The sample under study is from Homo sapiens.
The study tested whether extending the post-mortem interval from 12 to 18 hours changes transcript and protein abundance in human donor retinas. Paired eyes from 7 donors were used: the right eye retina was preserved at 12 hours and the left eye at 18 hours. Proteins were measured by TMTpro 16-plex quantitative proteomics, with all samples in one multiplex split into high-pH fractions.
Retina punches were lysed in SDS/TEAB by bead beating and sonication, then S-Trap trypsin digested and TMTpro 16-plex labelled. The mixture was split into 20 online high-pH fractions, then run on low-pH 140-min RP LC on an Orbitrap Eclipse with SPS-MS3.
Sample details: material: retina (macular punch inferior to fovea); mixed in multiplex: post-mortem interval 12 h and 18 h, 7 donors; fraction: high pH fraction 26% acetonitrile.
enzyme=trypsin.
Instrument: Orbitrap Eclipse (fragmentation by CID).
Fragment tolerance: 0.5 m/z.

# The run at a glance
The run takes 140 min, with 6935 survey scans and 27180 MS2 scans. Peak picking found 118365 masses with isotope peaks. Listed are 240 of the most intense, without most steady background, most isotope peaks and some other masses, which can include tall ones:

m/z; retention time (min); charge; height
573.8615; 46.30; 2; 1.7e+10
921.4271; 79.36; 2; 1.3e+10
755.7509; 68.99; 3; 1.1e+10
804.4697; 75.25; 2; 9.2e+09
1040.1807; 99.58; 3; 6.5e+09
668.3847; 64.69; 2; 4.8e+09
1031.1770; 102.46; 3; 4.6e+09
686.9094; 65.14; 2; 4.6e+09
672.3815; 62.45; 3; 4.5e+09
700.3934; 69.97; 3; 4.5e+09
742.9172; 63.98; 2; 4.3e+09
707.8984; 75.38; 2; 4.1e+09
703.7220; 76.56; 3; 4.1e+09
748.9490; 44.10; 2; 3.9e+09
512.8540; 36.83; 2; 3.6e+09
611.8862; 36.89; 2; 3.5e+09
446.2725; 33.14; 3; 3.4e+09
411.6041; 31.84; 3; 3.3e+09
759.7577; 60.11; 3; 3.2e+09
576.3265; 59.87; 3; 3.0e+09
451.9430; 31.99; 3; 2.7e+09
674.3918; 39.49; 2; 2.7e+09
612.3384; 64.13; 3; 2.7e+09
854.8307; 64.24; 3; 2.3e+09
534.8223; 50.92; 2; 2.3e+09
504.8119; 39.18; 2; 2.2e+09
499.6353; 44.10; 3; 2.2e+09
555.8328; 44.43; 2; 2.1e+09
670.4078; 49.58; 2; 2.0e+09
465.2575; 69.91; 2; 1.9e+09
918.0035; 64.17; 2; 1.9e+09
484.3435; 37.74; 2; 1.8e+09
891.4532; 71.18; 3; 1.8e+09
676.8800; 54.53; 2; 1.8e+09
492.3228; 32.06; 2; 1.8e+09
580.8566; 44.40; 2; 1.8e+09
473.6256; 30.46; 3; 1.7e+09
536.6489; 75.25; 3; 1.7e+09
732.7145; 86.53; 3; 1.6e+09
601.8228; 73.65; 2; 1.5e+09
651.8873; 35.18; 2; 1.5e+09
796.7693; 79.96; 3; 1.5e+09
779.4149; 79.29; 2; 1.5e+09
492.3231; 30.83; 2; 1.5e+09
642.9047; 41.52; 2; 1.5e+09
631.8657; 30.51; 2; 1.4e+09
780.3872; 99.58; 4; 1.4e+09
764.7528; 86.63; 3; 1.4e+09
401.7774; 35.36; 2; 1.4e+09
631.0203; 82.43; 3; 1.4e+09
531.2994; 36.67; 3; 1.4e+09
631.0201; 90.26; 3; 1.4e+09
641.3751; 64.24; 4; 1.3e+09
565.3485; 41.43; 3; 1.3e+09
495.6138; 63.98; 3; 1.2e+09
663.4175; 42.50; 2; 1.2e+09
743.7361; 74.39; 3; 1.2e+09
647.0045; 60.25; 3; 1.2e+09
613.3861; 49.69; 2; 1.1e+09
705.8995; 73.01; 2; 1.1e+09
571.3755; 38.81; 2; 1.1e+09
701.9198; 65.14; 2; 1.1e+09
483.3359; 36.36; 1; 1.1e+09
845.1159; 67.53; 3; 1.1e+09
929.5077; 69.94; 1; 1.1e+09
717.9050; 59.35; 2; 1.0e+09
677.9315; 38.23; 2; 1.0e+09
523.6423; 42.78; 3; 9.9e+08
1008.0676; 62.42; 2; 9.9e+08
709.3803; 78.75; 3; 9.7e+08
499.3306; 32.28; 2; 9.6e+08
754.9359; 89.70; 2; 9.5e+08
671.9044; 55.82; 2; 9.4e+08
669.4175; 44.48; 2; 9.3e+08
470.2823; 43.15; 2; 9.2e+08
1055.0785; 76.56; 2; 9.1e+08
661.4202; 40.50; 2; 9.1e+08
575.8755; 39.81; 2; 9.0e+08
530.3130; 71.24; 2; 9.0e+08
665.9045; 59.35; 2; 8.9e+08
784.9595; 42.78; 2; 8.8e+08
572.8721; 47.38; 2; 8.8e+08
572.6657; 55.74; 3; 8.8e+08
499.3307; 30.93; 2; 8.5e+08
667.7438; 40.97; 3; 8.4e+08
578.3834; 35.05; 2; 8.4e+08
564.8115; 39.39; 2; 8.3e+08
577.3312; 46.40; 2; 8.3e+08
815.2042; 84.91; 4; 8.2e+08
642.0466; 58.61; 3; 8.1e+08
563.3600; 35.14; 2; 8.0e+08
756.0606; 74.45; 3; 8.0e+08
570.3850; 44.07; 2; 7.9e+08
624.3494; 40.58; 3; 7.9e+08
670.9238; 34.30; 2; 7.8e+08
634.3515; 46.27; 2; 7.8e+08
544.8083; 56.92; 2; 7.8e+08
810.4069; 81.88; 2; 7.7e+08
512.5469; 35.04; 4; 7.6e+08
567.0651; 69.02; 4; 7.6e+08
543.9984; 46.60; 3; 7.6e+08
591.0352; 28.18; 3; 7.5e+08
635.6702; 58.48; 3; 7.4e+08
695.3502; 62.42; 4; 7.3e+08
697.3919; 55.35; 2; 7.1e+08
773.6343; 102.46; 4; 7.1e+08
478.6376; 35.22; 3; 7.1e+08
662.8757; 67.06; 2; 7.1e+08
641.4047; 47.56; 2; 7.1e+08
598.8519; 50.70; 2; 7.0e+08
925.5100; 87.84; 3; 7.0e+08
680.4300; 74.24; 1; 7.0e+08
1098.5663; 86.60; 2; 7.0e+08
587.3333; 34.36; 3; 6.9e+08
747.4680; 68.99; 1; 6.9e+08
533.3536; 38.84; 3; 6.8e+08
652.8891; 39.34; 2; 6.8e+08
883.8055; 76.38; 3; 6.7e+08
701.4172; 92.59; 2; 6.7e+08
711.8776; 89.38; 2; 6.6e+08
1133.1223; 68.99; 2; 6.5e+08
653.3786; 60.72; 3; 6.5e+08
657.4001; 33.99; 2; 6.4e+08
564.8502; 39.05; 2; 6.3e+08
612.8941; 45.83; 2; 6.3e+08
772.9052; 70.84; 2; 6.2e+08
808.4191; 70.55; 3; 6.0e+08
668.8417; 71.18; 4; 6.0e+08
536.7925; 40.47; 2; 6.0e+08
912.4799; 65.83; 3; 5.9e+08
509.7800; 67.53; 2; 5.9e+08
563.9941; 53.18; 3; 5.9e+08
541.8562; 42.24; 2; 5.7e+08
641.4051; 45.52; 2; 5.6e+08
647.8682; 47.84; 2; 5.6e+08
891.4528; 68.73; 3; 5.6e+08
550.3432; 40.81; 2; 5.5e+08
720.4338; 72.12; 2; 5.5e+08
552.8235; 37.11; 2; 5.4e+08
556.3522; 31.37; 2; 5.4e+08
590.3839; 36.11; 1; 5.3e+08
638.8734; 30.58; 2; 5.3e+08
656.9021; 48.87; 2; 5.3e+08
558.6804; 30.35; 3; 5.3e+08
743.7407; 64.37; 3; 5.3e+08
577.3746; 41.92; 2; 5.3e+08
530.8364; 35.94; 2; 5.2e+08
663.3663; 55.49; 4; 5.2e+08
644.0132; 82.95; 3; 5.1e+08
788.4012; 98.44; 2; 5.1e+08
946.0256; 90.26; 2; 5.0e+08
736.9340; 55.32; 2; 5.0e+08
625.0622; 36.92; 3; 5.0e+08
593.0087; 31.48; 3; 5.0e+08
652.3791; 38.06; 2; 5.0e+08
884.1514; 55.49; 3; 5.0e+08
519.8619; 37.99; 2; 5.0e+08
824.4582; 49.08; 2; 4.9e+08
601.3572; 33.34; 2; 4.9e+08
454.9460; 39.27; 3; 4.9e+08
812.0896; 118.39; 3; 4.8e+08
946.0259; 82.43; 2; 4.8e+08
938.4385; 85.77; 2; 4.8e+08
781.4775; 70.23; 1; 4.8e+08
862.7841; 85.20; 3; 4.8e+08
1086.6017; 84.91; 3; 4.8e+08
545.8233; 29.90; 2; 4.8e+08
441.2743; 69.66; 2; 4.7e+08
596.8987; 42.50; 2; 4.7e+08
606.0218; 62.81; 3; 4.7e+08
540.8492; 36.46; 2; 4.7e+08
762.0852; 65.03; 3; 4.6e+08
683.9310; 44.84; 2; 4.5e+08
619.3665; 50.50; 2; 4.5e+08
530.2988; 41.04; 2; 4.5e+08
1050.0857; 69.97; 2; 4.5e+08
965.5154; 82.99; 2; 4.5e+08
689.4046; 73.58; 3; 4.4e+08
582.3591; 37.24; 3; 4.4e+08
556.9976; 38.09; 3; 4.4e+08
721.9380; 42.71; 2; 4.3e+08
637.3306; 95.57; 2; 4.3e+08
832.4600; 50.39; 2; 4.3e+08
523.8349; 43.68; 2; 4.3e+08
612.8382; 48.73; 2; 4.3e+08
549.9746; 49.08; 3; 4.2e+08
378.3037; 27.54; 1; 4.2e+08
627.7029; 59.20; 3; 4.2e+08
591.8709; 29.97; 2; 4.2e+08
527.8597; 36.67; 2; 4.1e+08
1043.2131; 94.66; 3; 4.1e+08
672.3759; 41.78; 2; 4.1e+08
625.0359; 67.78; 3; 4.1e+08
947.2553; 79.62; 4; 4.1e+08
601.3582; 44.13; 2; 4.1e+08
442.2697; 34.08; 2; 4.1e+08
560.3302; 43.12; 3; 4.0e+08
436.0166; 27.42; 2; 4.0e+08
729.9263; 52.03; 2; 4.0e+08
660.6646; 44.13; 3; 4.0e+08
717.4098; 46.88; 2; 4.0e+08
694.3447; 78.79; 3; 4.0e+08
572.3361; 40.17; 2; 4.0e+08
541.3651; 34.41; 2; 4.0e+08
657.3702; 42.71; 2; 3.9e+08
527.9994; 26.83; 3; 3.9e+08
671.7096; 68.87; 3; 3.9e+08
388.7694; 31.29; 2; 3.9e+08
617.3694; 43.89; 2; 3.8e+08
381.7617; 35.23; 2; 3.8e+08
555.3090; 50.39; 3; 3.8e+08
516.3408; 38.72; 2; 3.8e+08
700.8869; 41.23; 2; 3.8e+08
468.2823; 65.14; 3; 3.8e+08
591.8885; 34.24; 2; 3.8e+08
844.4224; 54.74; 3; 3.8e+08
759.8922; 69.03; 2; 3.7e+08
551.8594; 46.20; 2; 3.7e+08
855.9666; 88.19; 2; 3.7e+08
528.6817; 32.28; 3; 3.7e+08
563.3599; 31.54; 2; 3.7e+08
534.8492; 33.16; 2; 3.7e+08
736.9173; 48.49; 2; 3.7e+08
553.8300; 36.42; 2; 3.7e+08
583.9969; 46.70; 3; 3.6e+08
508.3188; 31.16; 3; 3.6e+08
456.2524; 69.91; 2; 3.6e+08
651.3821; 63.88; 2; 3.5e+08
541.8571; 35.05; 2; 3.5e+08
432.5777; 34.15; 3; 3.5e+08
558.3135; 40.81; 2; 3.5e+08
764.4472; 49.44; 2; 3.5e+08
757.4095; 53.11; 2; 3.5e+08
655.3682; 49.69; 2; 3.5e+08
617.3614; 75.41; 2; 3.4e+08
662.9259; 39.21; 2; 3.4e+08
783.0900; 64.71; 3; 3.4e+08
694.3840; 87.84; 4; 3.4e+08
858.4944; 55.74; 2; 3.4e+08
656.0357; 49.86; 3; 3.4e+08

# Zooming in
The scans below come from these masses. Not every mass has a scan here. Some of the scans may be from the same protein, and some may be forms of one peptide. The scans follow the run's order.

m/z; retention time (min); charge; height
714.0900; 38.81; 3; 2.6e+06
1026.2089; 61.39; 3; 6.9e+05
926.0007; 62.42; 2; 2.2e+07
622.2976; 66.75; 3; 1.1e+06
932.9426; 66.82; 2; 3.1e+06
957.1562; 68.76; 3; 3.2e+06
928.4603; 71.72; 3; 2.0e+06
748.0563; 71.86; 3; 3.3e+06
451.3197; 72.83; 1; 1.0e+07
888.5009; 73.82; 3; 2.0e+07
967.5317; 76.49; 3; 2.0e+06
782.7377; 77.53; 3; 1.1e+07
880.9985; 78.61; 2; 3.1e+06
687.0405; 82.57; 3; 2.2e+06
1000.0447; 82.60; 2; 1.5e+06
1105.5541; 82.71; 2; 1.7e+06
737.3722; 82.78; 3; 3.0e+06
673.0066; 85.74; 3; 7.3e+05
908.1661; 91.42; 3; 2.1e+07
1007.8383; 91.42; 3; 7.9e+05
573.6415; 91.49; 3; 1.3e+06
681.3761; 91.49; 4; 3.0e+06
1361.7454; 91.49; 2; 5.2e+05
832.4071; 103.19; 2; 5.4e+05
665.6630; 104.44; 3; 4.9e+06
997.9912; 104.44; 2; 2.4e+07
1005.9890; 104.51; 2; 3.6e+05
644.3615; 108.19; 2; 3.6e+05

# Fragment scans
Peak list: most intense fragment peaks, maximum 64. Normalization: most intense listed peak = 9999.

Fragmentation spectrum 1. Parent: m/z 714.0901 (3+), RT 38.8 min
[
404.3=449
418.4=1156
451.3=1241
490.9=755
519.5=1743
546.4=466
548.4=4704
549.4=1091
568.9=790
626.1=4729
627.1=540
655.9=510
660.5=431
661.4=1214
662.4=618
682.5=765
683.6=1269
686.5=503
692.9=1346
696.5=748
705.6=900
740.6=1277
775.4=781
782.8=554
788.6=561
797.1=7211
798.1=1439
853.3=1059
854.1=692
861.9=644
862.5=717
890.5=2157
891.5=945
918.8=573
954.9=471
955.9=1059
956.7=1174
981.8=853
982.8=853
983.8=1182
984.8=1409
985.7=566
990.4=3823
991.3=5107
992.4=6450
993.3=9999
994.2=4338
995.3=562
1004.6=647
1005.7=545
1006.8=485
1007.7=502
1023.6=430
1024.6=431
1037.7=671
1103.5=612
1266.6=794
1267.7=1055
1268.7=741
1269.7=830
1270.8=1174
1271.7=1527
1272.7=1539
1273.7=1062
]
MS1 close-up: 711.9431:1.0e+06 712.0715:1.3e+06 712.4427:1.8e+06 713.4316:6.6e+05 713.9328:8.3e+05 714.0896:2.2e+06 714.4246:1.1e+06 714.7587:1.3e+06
Peak identities: 451.3 = y1, 548.4 = y2, 490.9 = y3 2+, 1037.7 = y4, 519.5 = y4 2+, 568.9 = y5 2+, 626.1 = y6 2+, 683.6 = y7 2+, 740.6 = y8 2+, 418.4 = b1, 546.4 = b2, 661.4 = b3, 775.4 = b4, 890.5 = b5, 1004.6 = b6, 1103.5 = b7, 797.1 = b9 2+, 549.4 = y2 isotope, 662.4 = b3 isotope, 891.5 = b5 isotope
First choice: (+304.21)-IQN(+0.98)NDNVGK(+304.21)PK(+304.21)
Estimated confidence: 0.80
Other possibilities: (+304.21)-IQNN(+0.98)DNVGK(+304.21)PK(+304.21), probability 0.20
From: Serine/arginine-rich splicing factor 4 (SRSF4, Q08170)

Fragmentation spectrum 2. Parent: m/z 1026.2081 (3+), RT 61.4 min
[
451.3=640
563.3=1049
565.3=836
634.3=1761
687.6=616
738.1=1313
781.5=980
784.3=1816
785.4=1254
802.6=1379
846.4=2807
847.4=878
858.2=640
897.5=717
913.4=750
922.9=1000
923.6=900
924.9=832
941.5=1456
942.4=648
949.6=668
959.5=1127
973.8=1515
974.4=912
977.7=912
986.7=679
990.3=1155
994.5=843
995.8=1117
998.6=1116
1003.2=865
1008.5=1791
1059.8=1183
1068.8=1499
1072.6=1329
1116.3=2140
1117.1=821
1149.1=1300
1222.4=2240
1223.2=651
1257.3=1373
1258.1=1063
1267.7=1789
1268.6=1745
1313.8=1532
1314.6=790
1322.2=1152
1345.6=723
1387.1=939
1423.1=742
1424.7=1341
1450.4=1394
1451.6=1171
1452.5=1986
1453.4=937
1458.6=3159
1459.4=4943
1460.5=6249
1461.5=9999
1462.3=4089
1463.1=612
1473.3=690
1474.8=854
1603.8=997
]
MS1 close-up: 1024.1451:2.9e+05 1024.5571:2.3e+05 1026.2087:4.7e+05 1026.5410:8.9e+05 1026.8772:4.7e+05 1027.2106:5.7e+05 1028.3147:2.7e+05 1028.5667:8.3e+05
Peak identities: 451.3 = y1, 565.3 = y2, 781.5 = y4, 941.5 = y5, 687.6 = y6 2+, 1474.8 = y7, 1603.8 = y8, 922.9 = y10 2+, 1003.2 = y11 2+, 1116.3 = y13 2+, 1222.4 = y15 2+, 1322.2 = y17 2+, 563.3 = b2, 634.3 = b3, 846.4 = b5, 959.5 = b6, 1072.6 = b7, 1345.6 = b9, 1068.8 = b13 2+, 1149.1 = b14 2+, 1313.8 = b17 2+, 1059.8 = y12 2+ or b13-H2O 2+, 847.4 = b5 isotope, 942.4 = y5 isotope
First choice: (+304.21)-EEAPDILC(+57.02)LQETK(+304.21)C(+57.02)SENK(+304.21)
Estimated confidence: 0.99
Other possibilities: none
From: DNA repair nuclease/redox regulator APEX1 (APEX1, P27695)

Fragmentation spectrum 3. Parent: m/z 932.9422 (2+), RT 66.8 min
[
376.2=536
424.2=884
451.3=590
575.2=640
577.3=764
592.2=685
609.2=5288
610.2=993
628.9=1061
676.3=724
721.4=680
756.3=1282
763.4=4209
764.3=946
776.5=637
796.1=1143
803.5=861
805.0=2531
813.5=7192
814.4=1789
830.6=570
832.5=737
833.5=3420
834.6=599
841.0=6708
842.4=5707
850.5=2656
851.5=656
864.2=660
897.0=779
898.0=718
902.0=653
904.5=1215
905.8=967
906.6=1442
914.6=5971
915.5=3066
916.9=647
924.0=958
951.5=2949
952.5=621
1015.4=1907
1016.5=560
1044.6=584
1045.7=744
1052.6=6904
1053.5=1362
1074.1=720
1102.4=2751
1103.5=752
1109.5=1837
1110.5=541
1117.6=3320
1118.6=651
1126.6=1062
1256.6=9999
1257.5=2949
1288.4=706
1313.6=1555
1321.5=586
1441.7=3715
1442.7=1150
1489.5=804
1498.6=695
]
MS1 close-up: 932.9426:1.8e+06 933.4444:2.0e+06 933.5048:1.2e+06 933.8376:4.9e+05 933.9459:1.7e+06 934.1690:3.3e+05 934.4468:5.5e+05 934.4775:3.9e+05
Peak identities: 424.2 = y4, 609.2 = y6, 756.3 = y7, 813.5 = y8, 1015.4 = y10, 1102.4 = y11, 1288.4 = y12, 1489.5 = y14, 376.2 = b1, 577.3 = b3, 763.4 = b4, 850.5 = b5, 951.5 = b6, 1052.6 = b7, 1109.5 = b8, 1256.6 = b9, 1313.6 = b10, 1441.7 = b11, 1498.6 = b12, 592.2 = y6-NH3, 832.5 = b5-H2O, 924.0 = parent-H2O 2+, 610.2 = y6 isotope, 764.3 = b4 isotope, 814.4 = y8 isotope, 851.5 = b5 isotope, 952.5 = b6 isotope, 1016.5 = y10 isotope, 1053.5 = b7 isotope, 1103.5 = y11 isotope, 1110.5 = b8 isotope, 1257.5 = b9 isotope, 1442.7 = b11 isotope
First choice: (+304.21)-ASNWSTTGFGQGQGY
Estimated confidence: 0.99
Other possibilities: none
From: Protein deacetylase HDAC6 (HDAC6, Q9UBN7)

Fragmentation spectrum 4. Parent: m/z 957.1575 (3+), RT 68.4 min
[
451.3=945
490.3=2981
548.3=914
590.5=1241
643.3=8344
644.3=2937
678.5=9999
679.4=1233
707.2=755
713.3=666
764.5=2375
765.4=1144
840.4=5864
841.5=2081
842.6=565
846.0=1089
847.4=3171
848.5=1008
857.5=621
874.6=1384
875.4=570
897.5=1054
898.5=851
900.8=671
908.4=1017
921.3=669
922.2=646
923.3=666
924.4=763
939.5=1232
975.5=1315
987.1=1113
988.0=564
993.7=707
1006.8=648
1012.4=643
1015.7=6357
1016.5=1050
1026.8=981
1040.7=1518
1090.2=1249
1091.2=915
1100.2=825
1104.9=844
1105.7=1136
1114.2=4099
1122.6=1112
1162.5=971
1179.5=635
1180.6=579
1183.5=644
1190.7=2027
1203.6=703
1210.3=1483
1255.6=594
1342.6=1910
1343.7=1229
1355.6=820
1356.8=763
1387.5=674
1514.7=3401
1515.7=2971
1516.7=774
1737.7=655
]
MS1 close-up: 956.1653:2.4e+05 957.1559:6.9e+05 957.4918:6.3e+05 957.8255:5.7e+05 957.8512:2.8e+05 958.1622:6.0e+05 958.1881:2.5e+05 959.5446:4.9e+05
Peak identities: -
First choice: no peptide assigned

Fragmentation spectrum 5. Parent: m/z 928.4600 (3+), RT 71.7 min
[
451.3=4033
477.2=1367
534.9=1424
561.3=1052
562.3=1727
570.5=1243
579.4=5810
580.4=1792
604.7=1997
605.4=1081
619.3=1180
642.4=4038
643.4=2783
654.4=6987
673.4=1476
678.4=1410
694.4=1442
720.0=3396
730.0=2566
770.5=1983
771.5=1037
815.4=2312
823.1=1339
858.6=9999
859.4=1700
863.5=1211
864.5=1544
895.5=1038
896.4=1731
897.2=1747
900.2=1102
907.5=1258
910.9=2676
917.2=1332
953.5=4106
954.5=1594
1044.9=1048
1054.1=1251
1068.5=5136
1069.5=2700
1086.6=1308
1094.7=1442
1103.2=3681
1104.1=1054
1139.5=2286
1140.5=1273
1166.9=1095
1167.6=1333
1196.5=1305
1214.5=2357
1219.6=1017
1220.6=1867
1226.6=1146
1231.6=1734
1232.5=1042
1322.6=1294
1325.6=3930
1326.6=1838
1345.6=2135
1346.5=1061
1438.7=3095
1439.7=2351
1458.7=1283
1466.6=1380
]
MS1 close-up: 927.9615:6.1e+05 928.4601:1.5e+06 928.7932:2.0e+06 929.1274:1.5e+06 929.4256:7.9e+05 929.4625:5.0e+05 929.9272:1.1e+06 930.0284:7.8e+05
Peak identities: 451.3 = y1, 579.4 = y2, 678.4 = y3, 1231.6 = y7, 1345.6 = y8, 673.4 = y8 2+, 1458.7 = y9, 730.0 = y9 2+, 823.1 = y11 2+, 694.4 = b3, 1139.5 = b7, 1226.6 = b8, 1325.6 = b9, 1438.7 = b10, 720.0 = b10 2+, 1103.2 = b16 2+, 1166.9 = b17 2+, 561.3 = y2-H2O, 770.5 = y10-H2O 2+, 654.4 = b9-H2O 2+, 477.2 = y5 2+ or b5 2+, 534.9 = y6 2+ or b6 2+, 858.6 = y12 2+ or b12 2+, 953.5 = y5 or b5, 1068.5 = y6 or b6, 580.4 = y2 isotope, 1140.5 = b7 isotope, 1232.5 = y7 isotope, 1326.6 = b9 isotope, 1346.5 = y8 isotope, 1439.7 = b10 isotope
First choice: (+304.21)-NFQC(+57.02)VDASVLNYDC(+57.02)DVQK(+304.21)
Estimated confidence: 0.99
Other possibilities: none
From: Disintegrin and metalloproteinase domain-containing protein 9 (ADAM9, Q13443)

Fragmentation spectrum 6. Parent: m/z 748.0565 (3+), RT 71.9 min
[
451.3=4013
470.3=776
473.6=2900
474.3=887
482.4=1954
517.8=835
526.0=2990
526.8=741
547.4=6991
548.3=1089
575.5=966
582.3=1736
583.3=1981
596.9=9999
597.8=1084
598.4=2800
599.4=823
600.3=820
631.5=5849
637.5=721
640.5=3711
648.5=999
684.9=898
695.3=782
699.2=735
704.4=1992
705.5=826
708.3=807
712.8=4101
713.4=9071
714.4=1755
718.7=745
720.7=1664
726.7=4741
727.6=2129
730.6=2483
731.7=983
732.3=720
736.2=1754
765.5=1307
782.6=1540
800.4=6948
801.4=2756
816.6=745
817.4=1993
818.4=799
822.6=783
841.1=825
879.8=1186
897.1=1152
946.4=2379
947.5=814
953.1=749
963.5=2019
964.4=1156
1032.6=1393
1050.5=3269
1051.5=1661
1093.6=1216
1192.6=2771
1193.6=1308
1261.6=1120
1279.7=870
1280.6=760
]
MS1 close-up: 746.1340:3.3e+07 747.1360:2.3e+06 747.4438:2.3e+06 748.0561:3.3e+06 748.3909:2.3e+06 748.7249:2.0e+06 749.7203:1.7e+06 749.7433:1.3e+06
Peak identities: 451.3 = y1, 598.4 = y2, 713.4 = y3, 800.4 = y4, 963.5 = y5, 482.4 = y5 2+, 1050.5 = y6, 526.0 = y6 2+, 575.5 = y7 2+, 817.4 = b5, 1093.6 = b7, 547.4 = b7 2+, 1192.6 = b8, 596.9 = b8 2+, 1279.7 = b9, 640.5 = b9 2+, 765.5 = b11 2+, 695.3 = y3-H2O, 1261.6 = b9-H2O, 631.5 = b9-H2O 2+, 704.4 = b4 or y9-H2O 2+, 946.4 = b6 or y5-NH3, 599.4 = y2 isotope, 714.4 = y3 isotope, 801.4 = y4 isotope, 818.4 = b5 isotope, 964.4 = y5 isotope, 1051.5 = y6 isotope, 1193.6 = b8 isotope, 1280.6 = b9 isotope
First choice: (+304.21)-NEGVIEFVSYSDM(+15.99)K(+304.21)
Estimated confidence: 0.99
Other possibilities: none
From: Serine/arginine-rich splicing factor 4 (SRSF4, Q08170)

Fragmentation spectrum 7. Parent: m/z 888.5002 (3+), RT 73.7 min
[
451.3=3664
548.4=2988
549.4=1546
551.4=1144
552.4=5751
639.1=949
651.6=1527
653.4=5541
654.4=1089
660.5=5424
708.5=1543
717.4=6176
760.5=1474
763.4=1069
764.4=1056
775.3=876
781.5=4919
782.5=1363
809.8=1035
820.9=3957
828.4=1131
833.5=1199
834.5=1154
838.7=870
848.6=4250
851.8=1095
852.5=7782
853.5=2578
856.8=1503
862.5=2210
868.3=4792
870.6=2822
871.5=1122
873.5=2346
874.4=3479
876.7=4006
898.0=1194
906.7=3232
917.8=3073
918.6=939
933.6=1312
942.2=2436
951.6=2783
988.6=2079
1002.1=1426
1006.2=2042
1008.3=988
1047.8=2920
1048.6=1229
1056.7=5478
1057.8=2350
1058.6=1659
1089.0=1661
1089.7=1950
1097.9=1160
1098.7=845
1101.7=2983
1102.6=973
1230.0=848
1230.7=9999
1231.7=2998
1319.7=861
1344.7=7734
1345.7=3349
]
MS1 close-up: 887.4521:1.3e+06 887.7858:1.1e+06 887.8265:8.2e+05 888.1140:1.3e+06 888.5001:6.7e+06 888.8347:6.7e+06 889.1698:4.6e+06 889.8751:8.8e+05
Peak identities: 451.3 = y1, 552.4 = y2, 653.4 = y3, 781.5 = y4, 852.5 = y5, 951.6 = y6, 1319.7 = y9, 660.5 = y9 2+, 717.4 = y10 2+, 838.7 = y12 2+, 760.5 = b5, 873.5 = b6, 988.6 = b7, 1101.7 = b8, 1230.7 = b9, 1344.7 = b10, 856.8 = b13 2+, 906.7 = b14 2+, 942.2 = b15 2+, 1006.2 = b16 2+, 1056.7 = b17 2+, 763.4 = y4-H2O, 708.5 = y10-H2O 2+, 1047.8 = b17-H2O 2+, 654.4 = y3 isotope, 782.5 = y4 isotope, 853.5 = y5 isotope, 1102.6 = b8 isotope, 1231.7 = b9 isotope, 1345.7 = b10 isotope
First choice: (+304.21)-GVEGLIDIENPNR(+0.98)VAQTTK(+304.21)
Estimated confidence: 0.55
Other possibilities: (+304.21)-GVEGLIDIENPN(+0.98)RVAQTTK(+304.21), probability 0.40
From: 28 kDa heat- and acid-stable phosphoprotein (PDAP1, Q13442)

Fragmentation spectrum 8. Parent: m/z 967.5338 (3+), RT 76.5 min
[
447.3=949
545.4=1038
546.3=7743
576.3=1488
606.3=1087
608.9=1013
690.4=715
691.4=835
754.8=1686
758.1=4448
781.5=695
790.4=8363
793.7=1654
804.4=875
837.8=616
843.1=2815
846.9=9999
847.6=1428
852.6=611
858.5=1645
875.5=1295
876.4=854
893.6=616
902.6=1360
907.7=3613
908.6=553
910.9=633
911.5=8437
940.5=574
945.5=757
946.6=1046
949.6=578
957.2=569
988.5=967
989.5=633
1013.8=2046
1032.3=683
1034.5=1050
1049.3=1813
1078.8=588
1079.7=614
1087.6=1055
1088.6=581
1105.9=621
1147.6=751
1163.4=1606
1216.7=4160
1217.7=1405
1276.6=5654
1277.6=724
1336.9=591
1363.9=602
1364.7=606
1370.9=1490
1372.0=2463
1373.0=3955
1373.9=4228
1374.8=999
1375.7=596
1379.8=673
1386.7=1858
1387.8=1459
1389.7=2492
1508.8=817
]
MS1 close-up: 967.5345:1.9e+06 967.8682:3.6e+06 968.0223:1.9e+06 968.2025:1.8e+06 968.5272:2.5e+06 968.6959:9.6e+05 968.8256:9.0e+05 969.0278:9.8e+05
Peak identities: 576.3 = y5, 691.4 = y6, 804.4 = y7, 875.5 = y8, 988.5 = y9, 1087.6 = y10, 1216.7 = y11, 608.9 = y11 2+, 1386.7 = y13, 1032.3 = y16 2+, 758.1 = b7 2+, 793.7 = b8 2+, 843.1 = b9 2+, 907.7 = b10 2+, 957.2 = b11 2+, 1013.8 = b12 2+, 1049.3 = b13 2+, 1105.9 = b14 2+, 1163.4 = b15 2+, 1363.9 = b19 2+, 858.5 = y8-NH3, 876.4 = y8 isotope, 989.5 = y9 isotope, 1088.6 = y10 isotope, 1217.7 = y11 isotope, 1387.8 = y13 isotope
First choice: (+304.21)-YQLEK(+304.21)EDAVEVLAIDNTSVR
Estimated confidence: 0.99
Other possibilities: none
From: Methylmalonyl-CoA mutase, mitochondrial (MMUT, P22033)

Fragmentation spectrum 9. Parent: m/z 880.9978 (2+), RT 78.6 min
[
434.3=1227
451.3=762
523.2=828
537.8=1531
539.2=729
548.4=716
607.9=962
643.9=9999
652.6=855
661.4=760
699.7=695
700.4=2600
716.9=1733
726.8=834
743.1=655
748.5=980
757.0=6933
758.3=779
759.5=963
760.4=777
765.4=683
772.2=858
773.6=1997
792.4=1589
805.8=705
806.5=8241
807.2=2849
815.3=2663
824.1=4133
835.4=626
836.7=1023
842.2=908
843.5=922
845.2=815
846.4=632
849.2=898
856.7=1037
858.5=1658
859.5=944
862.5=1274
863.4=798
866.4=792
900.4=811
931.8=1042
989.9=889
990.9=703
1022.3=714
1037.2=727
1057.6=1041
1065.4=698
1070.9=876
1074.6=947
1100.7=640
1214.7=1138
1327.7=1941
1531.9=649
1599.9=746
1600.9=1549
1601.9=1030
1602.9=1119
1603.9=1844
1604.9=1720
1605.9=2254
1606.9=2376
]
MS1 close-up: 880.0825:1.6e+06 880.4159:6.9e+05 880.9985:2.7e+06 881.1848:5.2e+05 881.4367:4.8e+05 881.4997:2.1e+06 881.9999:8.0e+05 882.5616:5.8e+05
Peak identities: 1100.7 = y10, 1214.7 = y11, 607.9 = y11 2+, 1327.7 = y12, 434.3 = b1, 661.4 = b3, 748.5 = b4, 1074.6 = b7, 537.8 = b7 2+, 643.9 = b9 2+, 700.4 = b10 2+, 757.0 = b11 2+, 806.5 = b12 2+, 1057.6 = b7-NH3, 843.5 = y7 or b5-H2O, 900.4 = y8 or b6-H2O
First choice: (+304.21)-ELNSLGRPDILVM
Estimated confidence: 0.99
Other possibilities: none
From: Methylmalonyl-CoA mutase, mitochondrial (MMUT, P22033)

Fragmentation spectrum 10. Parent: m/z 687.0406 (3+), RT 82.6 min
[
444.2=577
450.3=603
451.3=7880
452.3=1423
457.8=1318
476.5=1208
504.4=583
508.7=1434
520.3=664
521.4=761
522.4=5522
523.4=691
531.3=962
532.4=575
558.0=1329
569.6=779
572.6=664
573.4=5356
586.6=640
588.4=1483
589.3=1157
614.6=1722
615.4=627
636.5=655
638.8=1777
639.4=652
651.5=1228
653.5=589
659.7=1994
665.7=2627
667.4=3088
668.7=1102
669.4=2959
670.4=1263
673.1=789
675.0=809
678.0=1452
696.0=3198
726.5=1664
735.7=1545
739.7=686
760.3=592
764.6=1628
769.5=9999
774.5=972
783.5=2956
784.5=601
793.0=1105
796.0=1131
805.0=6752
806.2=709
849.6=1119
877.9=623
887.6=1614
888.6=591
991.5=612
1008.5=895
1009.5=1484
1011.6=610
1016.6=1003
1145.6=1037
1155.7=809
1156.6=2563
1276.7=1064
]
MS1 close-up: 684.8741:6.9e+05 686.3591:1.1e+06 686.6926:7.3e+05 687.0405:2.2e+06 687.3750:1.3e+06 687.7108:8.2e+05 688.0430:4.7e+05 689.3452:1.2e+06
Peak identities: 451.3 = y1, 522.4 = y2, 669.4 = y3, 726.5 = y4, 783.5 = y5, 457.8 = y6 2+, 531.3 = b2, 774.5 = b4, 887.6 = b5, 1016.6 = b6, 1145.6 = b7, 573.4 = b7 2+, 1276.7 = b8, 638.8 = b8 2+, 667.4 = b9 2+, 696.0 = b10 2+, 769.5 = b11 2+, 805.0 = b12 2+, 504.4 = y2-H2O, 796.0 = b12-H2O 2+, 452.3 = y1 isotope, 523.4 = y2 isotope, 670.4 = y3 isotope, 784.5 = y5 isotope, 888.6 = b5 isotope
First choice: (+304.21)-LINEIEEMGGM(+15.99)AK(+304.21)
Estimated confidence: 0.99
Other possibilities: none
From: Methylmalonyl-CoA mutase, mitochondrial (MMUT, P22033)

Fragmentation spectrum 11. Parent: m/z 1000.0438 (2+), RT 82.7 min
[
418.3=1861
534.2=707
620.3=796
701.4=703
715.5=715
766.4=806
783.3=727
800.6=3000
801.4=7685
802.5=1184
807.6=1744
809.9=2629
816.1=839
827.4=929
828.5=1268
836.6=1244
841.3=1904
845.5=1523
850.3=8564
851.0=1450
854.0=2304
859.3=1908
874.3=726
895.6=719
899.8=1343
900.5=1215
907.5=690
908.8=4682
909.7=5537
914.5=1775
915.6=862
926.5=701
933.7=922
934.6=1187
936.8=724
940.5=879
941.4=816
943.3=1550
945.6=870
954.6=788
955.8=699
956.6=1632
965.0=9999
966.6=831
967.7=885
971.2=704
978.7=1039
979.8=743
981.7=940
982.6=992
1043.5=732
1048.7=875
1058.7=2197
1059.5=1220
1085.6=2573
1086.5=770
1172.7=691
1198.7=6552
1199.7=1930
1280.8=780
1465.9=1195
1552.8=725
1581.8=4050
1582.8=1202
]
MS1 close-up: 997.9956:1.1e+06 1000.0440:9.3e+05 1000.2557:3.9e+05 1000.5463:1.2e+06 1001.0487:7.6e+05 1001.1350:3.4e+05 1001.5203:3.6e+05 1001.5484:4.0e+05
Peak identities: 534.2 = y4, 801.4 = y7, 914.5 = y8, 1043.5 = y9, 1581.8 = y14, 418.3 = b1, 715.5 = b4, 828.5 = b5, 956.6 = b6, 1085.6 = b7, 1198.7 = b8, 1465.9 = b11, 1552.8 = b12, 845.5 = b13 2+, 909.7 = b14 2+, 783.3 = y7-H2O, 802.5 = y7 isotope, 915.6 = y8 isotope, 1086.5 = b7 isotope, 1199.7 = b8 isotope, 1582.8 = y14 isotope
First choice: (+304.21)-LPAELQELPGLSHQY
Estimated confidence: 0.99
Other possibilities: none
From: DNA repair nuclease/redox regulator APEX1 (APEX1, P27695)

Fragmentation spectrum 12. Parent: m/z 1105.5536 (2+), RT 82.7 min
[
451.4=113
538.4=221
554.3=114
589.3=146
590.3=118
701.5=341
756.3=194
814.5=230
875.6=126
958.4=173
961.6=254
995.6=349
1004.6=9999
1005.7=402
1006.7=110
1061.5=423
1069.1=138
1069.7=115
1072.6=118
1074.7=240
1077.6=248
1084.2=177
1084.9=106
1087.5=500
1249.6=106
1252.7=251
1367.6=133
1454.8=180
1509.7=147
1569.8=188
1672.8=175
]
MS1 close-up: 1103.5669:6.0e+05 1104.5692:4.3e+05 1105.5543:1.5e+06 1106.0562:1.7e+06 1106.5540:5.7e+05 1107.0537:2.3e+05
Peak identities: 451.4 = y1, 538.4 = y2, 701.5 = y3, 814.5 = y4, 961.6 = y5, 1252.7 = y8, 1004.6 = y15 2+, 756.3 = b7, 958.4 = b9, 1249.6 = b12, 1509.7 = b14, 1672.8 = b15, 995.6 = y15-H2O 2+
First choice: TTPPMLDSDGSFFLYSK(+304.21)
Estimated confidence: 0.99
Other possibilities: none
From: Immunoglobulin heavy constant gamma 2 (IGHG2, P01859) (or a close relative)

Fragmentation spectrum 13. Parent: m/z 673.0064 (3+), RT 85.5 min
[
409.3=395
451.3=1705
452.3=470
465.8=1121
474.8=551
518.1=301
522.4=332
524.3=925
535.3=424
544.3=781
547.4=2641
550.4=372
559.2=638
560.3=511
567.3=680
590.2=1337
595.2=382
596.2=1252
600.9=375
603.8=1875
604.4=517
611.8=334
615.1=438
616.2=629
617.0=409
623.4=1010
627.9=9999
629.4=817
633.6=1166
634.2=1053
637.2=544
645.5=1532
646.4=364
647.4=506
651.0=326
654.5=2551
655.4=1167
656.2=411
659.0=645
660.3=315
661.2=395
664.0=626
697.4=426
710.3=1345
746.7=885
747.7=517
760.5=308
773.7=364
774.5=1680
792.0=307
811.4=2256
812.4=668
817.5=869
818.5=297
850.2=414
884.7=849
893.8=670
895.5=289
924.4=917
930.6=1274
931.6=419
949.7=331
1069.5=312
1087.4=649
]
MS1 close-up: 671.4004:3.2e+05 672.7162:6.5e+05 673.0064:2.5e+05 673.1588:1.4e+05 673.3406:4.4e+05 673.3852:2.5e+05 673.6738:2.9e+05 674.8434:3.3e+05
Peak identities: 595.2 = y4, 710.3 = y5, 811.4 = y6, 924.4 = y7, 1087.4 = y8, 544.3 = y8 2+, 600.9 = y9 2+, 647.4 = b3, 760.5 = b4, 817.5 = b5, 930.6 = b6, 465.8 = b6 2+, 547.4 = b7 2+, 603.8 = b8 2+, 654.5 = b9 2+, 1069.5 = y8-H2O, 645.5 = b9-H2O 2+, 629.4 = b3-H2O or y10 2+, 812.4 = y6 isotope, 818.5 = b5 isotope, 931.6 = b6 isotope
First choice: (+304.21)-VNEIGIYLTDC(+57.02)MER
Estimated confidence: 0.90
Other possibilities: none
From: Ectonucleoside triphosphate diphosphohydrolase 1 (ENTPD1, P49961)

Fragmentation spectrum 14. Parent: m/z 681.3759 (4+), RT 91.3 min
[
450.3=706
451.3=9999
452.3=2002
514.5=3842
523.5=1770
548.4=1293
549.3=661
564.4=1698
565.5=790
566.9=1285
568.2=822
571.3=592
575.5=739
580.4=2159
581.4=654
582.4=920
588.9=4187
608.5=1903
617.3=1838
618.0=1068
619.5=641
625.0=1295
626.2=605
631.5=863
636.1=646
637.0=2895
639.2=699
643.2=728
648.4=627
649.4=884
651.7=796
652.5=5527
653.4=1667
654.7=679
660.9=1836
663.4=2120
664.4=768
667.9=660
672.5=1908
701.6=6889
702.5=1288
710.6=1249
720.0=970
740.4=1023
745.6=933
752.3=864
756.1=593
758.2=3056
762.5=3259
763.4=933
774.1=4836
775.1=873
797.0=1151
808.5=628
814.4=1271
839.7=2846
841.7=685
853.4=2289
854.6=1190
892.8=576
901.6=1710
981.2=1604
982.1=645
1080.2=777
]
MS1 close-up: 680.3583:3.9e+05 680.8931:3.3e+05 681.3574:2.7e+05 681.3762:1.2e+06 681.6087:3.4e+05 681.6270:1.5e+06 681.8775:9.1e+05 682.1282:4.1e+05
Peak identities: 451.3 = y1, 564.4 = y2, 808.5 = y4, 745.6 = y11 2+, 774.1 = y12 2+, 839.7 = y13 2+, 981.2 = y16 2+, 649.4 = b3, 762.5 = b4, 588.9 = b8 2+, 660.9 = b10 2+, 710.6 = b11 2+, 901.6 = b15 2+, 1080.2 = b18 2+, 814.4 = b13-H2O 2+, 701.6 = b11-H2O 2+ or y10 2+, 452.3 = y1 isotope, 565.5 = y2 isotope, 763.4 = b4 isotope
First choice: (+304.21)-EQSLPSVMGSVPEGVLEDIK(+304.21)
Estimated confidence: 0.99
Other possibilities: none
From: Actin-related protein 10 (ACTR10, Q9NZ32)

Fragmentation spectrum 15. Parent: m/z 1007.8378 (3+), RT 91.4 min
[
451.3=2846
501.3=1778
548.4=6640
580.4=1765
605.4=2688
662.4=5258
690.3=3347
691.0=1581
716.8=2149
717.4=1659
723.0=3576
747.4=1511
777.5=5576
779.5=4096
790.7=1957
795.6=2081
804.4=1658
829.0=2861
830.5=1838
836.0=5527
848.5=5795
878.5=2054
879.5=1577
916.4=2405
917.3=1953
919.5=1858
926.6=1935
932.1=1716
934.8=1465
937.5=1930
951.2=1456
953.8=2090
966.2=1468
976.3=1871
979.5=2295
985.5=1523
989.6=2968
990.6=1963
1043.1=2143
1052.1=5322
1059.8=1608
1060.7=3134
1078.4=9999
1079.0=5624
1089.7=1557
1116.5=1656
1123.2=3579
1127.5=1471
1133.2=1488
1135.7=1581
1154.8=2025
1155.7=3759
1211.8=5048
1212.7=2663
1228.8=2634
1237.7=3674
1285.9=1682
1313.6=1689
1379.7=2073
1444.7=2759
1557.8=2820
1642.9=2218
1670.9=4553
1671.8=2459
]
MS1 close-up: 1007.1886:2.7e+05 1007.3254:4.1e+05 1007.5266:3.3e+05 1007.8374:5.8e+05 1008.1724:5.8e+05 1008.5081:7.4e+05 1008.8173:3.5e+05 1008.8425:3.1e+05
Peak identities: 451.3 = y1, 548.4 = y2, 605.4 = y3, 662.4 = y4, 777.5 = y5, 848.5 = y6, 919.5 = y7, 1135.7 = y9, 1127.5 = b7, 1313.6 = b8, 1444.7 = b9, 723.0 = b9 2+, 1557.8 = b10, 779.5 = b10 2+, 1670.9 = b11, 836.0 = b11 2+, 1052.1 = b15 2+, 1123.2 = b17 2+, 1237.7 = b20 2+, 830.5 = y6-H2O, 989.6 = y16-H2O 2+, 1154.8 = y19-H2O 2+, 1043.1 = b15-H2O 2+, 1078.4 = b16-H2O 2+, 1228.8 = b20-H2O 2+, 1671.8 = b11 isotope
First choice: (+304.21)-YDIDTNTWMLLSEDTAADGGPK(+304.21)
Estimated confidence: 0.99
Other possibilities: none
From: Muskelin (MKLN1, Q9UL63)

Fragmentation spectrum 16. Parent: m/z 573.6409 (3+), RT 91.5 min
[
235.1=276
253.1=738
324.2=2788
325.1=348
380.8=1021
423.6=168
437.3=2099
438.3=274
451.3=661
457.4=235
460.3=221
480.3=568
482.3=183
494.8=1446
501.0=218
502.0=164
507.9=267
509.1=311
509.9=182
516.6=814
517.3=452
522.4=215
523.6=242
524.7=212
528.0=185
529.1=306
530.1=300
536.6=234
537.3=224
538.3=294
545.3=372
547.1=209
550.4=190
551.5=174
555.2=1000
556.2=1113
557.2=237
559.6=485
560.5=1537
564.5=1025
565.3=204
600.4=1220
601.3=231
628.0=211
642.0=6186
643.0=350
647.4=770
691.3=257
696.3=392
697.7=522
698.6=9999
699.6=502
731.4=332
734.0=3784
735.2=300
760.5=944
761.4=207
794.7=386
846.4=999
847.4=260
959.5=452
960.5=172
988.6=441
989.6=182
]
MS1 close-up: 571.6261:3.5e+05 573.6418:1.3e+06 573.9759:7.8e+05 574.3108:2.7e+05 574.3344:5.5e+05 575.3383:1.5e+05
Peak identities: 253.1 = y2, 324.2 = y3, 437.3 = y4, 600.4 = y5, 731.4 = y6, 846.4 = y7, 959.5 = y8, 480.3 = y8 2+, 647.4 = b3, 760.5 = b4, 380.8 = b4 2+, 988.6 = b6, 494.8 = b6 2+, 560.5 = b7 2+, 642.0 = b8 2+, 698.6 = b9 2+, 734.0 = b10 2+, 235.1 = y2-H2O, 438.3 = y4 isotope, 601.3 = y5 isotope, 761.4 = b4 isotope, 847.4 = y7 isotope, 960.5 = y8 isotope, 989.6 = b6 isotope
First choice: (+304.21)-DNLLLDMYLAPH
Estimated confidence: 0.99
Other possibilities: none
From: COP9 signalosome complex subunit 1 (GPS1, Q13098)

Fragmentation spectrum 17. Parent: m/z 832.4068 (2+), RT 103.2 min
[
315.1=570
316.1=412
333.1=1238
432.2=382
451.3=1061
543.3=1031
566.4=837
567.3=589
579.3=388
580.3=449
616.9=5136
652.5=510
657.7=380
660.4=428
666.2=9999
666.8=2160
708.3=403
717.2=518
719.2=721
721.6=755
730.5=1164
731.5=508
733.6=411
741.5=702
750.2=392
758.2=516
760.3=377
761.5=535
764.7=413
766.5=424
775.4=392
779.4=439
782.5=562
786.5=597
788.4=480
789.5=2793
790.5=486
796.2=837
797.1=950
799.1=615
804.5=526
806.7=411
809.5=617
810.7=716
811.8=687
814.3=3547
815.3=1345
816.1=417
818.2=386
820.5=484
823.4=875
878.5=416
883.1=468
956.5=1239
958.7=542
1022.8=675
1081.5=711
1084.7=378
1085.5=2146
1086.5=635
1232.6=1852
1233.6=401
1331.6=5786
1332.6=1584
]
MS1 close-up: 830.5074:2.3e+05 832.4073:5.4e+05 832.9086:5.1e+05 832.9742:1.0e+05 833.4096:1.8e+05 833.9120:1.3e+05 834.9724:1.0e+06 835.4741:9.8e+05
Peak identities: 333.1 = y2, 432.2 = y3, 579.3 = y4, 708.3 = y5, 580.3 = b2, 809.5 = b4, 956.5 = b5, 1085.5 = b6, 1232.6 = b7, 1331.6 = b8, 315.1 = y2-H2O, 823.4 = parent-H2O 2+, 1086.5 = b6 isotope, 1233.6 = b7 isotope, 1332.6 = b8 isotope
First choice: (+304.21)-FQDNFEFVQW
Estimated confidence: 0.99
Other possibilities: none
From: Microtubule-associated protein RP/EB family member 1 (MAPRE1, Q15691)

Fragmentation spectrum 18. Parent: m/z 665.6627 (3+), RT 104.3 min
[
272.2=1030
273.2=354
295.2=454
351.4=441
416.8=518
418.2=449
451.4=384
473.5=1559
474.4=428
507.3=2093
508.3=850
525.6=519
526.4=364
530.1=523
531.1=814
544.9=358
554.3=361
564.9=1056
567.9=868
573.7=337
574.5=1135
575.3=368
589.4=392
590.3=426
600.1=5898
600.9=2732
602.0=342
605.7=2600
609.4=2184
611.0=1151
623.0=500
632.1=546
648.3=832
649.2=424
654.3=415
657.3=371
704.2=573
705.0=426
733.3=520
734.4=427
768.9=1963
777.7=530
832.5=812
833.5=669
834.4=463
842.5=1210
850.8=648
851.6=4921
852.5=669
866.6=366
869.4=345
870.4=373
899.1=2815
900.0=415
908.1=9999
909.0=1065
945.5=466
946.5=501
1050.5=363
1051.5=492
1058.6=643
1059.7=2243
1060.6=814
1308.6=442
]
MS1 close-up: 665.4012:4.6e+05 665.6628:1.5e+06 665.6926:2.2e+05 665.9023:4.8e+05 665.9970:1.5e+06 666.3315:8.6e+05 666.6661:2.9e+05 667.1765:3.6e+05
Peak identities: 295.2 = y2, 589.4 = y4, 733.3 = y6, 1050.5 = y9, 507.3 = b2, 832.5 = b5, 945.5 = b6, 473.5 = b6 2+, 531.1 = b7 2+, 574.5 = b8 2+, 632.1 = b9 2+, 508.3 = b2 isotope
First choice: (+304.21)-TTPPMLDSDGSFFLY
Estimated confidence: 0.90
Other possibilities: none
From: Immunoglobulin heavy constant gamma 2 (IGHG2, P01859) (or a close relative)

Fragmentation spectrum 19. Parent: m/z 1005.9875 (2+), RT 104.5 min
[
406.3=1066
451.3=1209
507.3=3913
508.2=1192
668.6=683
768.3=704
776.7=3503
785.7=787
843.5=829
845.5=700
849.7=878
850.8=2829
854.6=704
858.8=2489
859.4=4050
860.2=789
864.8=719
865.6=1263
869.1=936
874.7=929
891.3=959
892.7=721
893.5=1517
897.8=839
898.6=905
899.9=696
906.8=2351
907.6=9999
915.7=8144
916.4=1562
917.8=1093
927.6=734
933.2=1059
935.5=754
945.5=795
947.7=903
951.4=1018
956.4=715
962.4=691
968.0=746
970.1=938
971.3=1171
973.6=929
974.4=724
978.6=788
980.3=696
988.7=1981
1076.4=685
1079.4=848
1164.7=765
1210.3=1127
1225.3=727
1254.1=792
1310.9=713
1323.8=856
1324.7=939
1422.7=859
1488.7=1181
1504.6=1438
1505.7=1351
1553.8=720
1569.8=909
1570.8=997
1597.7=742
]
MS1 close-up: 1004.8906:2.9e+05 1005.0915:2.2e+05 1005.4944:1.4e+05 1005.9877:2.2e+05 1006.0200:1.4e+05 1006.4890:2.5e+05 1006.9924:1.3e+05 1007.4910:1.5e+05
Peak identities: 935.5 = y8, 1504.6 = y13, 406.3 = b1, 507.3 = b2, 1076.4 = b7, 1422.7 = b11, 1569.8 = b12, 508.2 = b2 isotope, 1505.7 = y13 isotope, 1570.8 = b12 isotope
First choice: (+304.21)-TTPPM(+15.99)LDSDGSFFLY
Estimated confidence: 0.70
Other possibilities: something else, probability 0.30
From: Immunoglobulin heavy constant gamma 2 (IGHG2, P01859) (or a close relative), if the peptide is right

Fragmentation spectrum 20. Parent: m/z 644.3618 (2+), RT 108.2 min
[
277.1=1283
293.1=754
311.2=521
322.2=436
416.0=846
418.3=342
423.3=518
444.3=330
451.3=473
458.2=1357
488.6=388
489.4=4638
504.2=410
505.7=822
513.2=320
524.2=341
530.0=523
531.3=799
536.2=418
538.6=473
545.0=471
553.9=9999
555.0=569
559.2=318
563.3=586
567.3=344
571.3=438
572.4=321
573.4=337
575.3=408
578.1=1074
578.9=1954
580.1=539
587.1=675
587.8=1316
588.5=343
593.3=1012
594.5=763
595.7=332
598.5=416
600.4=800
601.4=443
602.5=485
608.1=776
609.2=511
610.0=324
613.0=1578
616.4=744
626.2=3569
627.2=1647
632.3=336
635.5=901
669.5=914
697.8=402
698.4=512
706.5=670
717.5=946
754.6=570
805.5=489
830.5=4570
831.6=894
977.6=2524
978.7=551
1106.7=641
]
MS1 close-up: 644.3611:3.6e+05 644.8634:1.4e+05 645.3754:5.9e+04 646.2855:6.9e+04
Peak identities: 311.2 = y2, 458.2 = y3, 571.3 = y4, 418.3 = b1, 602.5 = b3, 717.5 = b4, 830.5 = b5, 977.6 = b6, 1106.7 = b7, 293.1 = y2-H2O, 635.5 = parent-H2O 2+, 831.6 = b5 isotope, 978.7 = b6 isotope
First choice: (+304.21)-IIADIFEY
Estimated confidence: 0.99
Other possibilities: none
From: Methylmalonyl-CoA mutase, mitochondrial (MMUT, P22033)

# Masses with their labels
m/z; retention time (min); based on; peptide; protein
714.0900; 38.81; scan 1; (+304.21)-IQN(+0.98)NDNVGK(+304.21)PK(+304.21) (site uncertain); SRSF4
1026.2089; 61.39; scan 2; (+304.21)-EEAPDILC(+57.02)LQETK(+304.21)C(+57.02)SENK(+304.21); APEX1
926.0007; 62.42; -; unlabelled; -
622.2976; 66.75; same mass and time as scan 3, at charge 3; (+304.21)-ASNWSTTGFGQGQGY; HDAC6
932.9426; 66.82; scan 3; (+304.21)-ASNWSTTGFGQGQGY; HDAC6
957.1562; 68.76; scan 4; unlabelled; -
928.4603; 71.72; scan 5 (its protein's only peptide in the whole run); (+304.21)-NFQC(+57.02)VDASVLNYDC(+57.02)DVQK(+304.21); ADAM9 (rests on one peptide)
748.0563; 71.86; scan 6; (+304.21)-NEGVIEFVSYSDM(+15.99)K(+304.21); SRSF4
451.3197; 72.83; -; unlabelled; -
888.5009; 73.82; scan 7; (+304.21)-GVEGLIDIENPNR(+0.98)VAQTTK(+304.21) (site uncertain); PDAP1
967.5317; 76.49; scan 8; (+304.21)-YQLEK(+304.21)EDAVEVLAIDNTSVR; MMUT
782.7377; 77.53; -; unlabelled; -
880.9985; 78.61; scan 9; (+304.21)-ELNSLGRPDILVM; MMUT
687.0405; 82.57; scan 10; (+304.21)-LINEIEEMGGM(+15.99)AK(+304.21); MMUT
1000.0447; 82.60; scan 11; (+304.21)-LPAELQELPGLSHQY; APEX1
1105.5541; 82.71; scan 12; TTPPMLDSDGSFFLYSK(+304.21); IGHG2 (or a close relative)
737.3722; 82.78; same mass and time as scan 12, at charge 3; TTPPMLDSDGSFFLYSK(+304.21); IGHG2 (or a close relative)
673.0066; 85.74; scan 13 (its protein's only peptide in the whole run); (+304.21)-VNEIGIYLTDC(+57.02)MER; ENTPD1 (rests on one peptide)
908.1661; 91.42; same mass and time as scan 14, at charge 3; (+304.21)-EQSLPSVMGSVPEGVLEDIK(+304.21); ACTR10
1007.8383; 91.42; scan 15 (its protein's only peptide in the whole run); (+304.21)-YDIDTNTWMLLSEDTAADGGPK(+304.21); MKLN1 (rests on one peptide)
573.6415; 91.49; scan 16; (+304.21)-DNLLLDMYLAPH; GPS1
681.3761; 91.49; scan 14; (+304.21)-EQSLPSVMGSVPEGVLEDIK(+304.21); ACTR10
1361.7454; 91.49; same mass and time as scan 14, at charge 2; (+304.21)-EQSLPSVMGSVPEGVLEDIK(+304.21); ACTR10
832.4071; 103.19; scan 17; (+304.21)-FQDNFEFVQW; MAPRE1
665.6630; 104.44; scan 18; (+304.21)-TTPPMLDSDGSFFLY; IGHG2 (or a close relative)
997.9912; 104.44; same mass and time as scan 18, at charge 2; (+304.21)-TTPPMLDSDGSFFLY; IGHG2 (or a close relative)
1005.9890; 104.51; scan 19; (+304.21)-TTPPM(+15.99)LDSDGSFFLY (uncertain); IGHG2 (or a close relative), if the peptide is right
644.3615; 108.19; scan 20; (+304.21)-IIADIFEY; MMUT

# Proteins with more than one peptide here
- Scans 1 and 6: 2 peptides of Serine/arginine-rich splicing factor 4 (SRSF4, Q08170). These scans cover residues 141-154 and 277-287 of its 494 residues.
- Scans 2 and 11: 2 peptides of DNA repair nuclease/redox regulator APEX1 (APEX1, P27695). These scans cover residues 86-118 of its 318 residues.
- Scans 8, 9, 10 and 20: 4 peptides of Methylmalonyl-CoA mutase, mitochondrial (MMUT, P22033). These scans cover residues 241-248, 445-457, 492-511 and 688-700 of its 750 residues.
- Scans 12 and 18: 2 peptides of Immunoglobulin heavy constant gamma 2 (IGHG2, P01859). These scans cover residues 272-288 of its 395 residues. Each could also come from a close relative. Scan 19 may belong here too.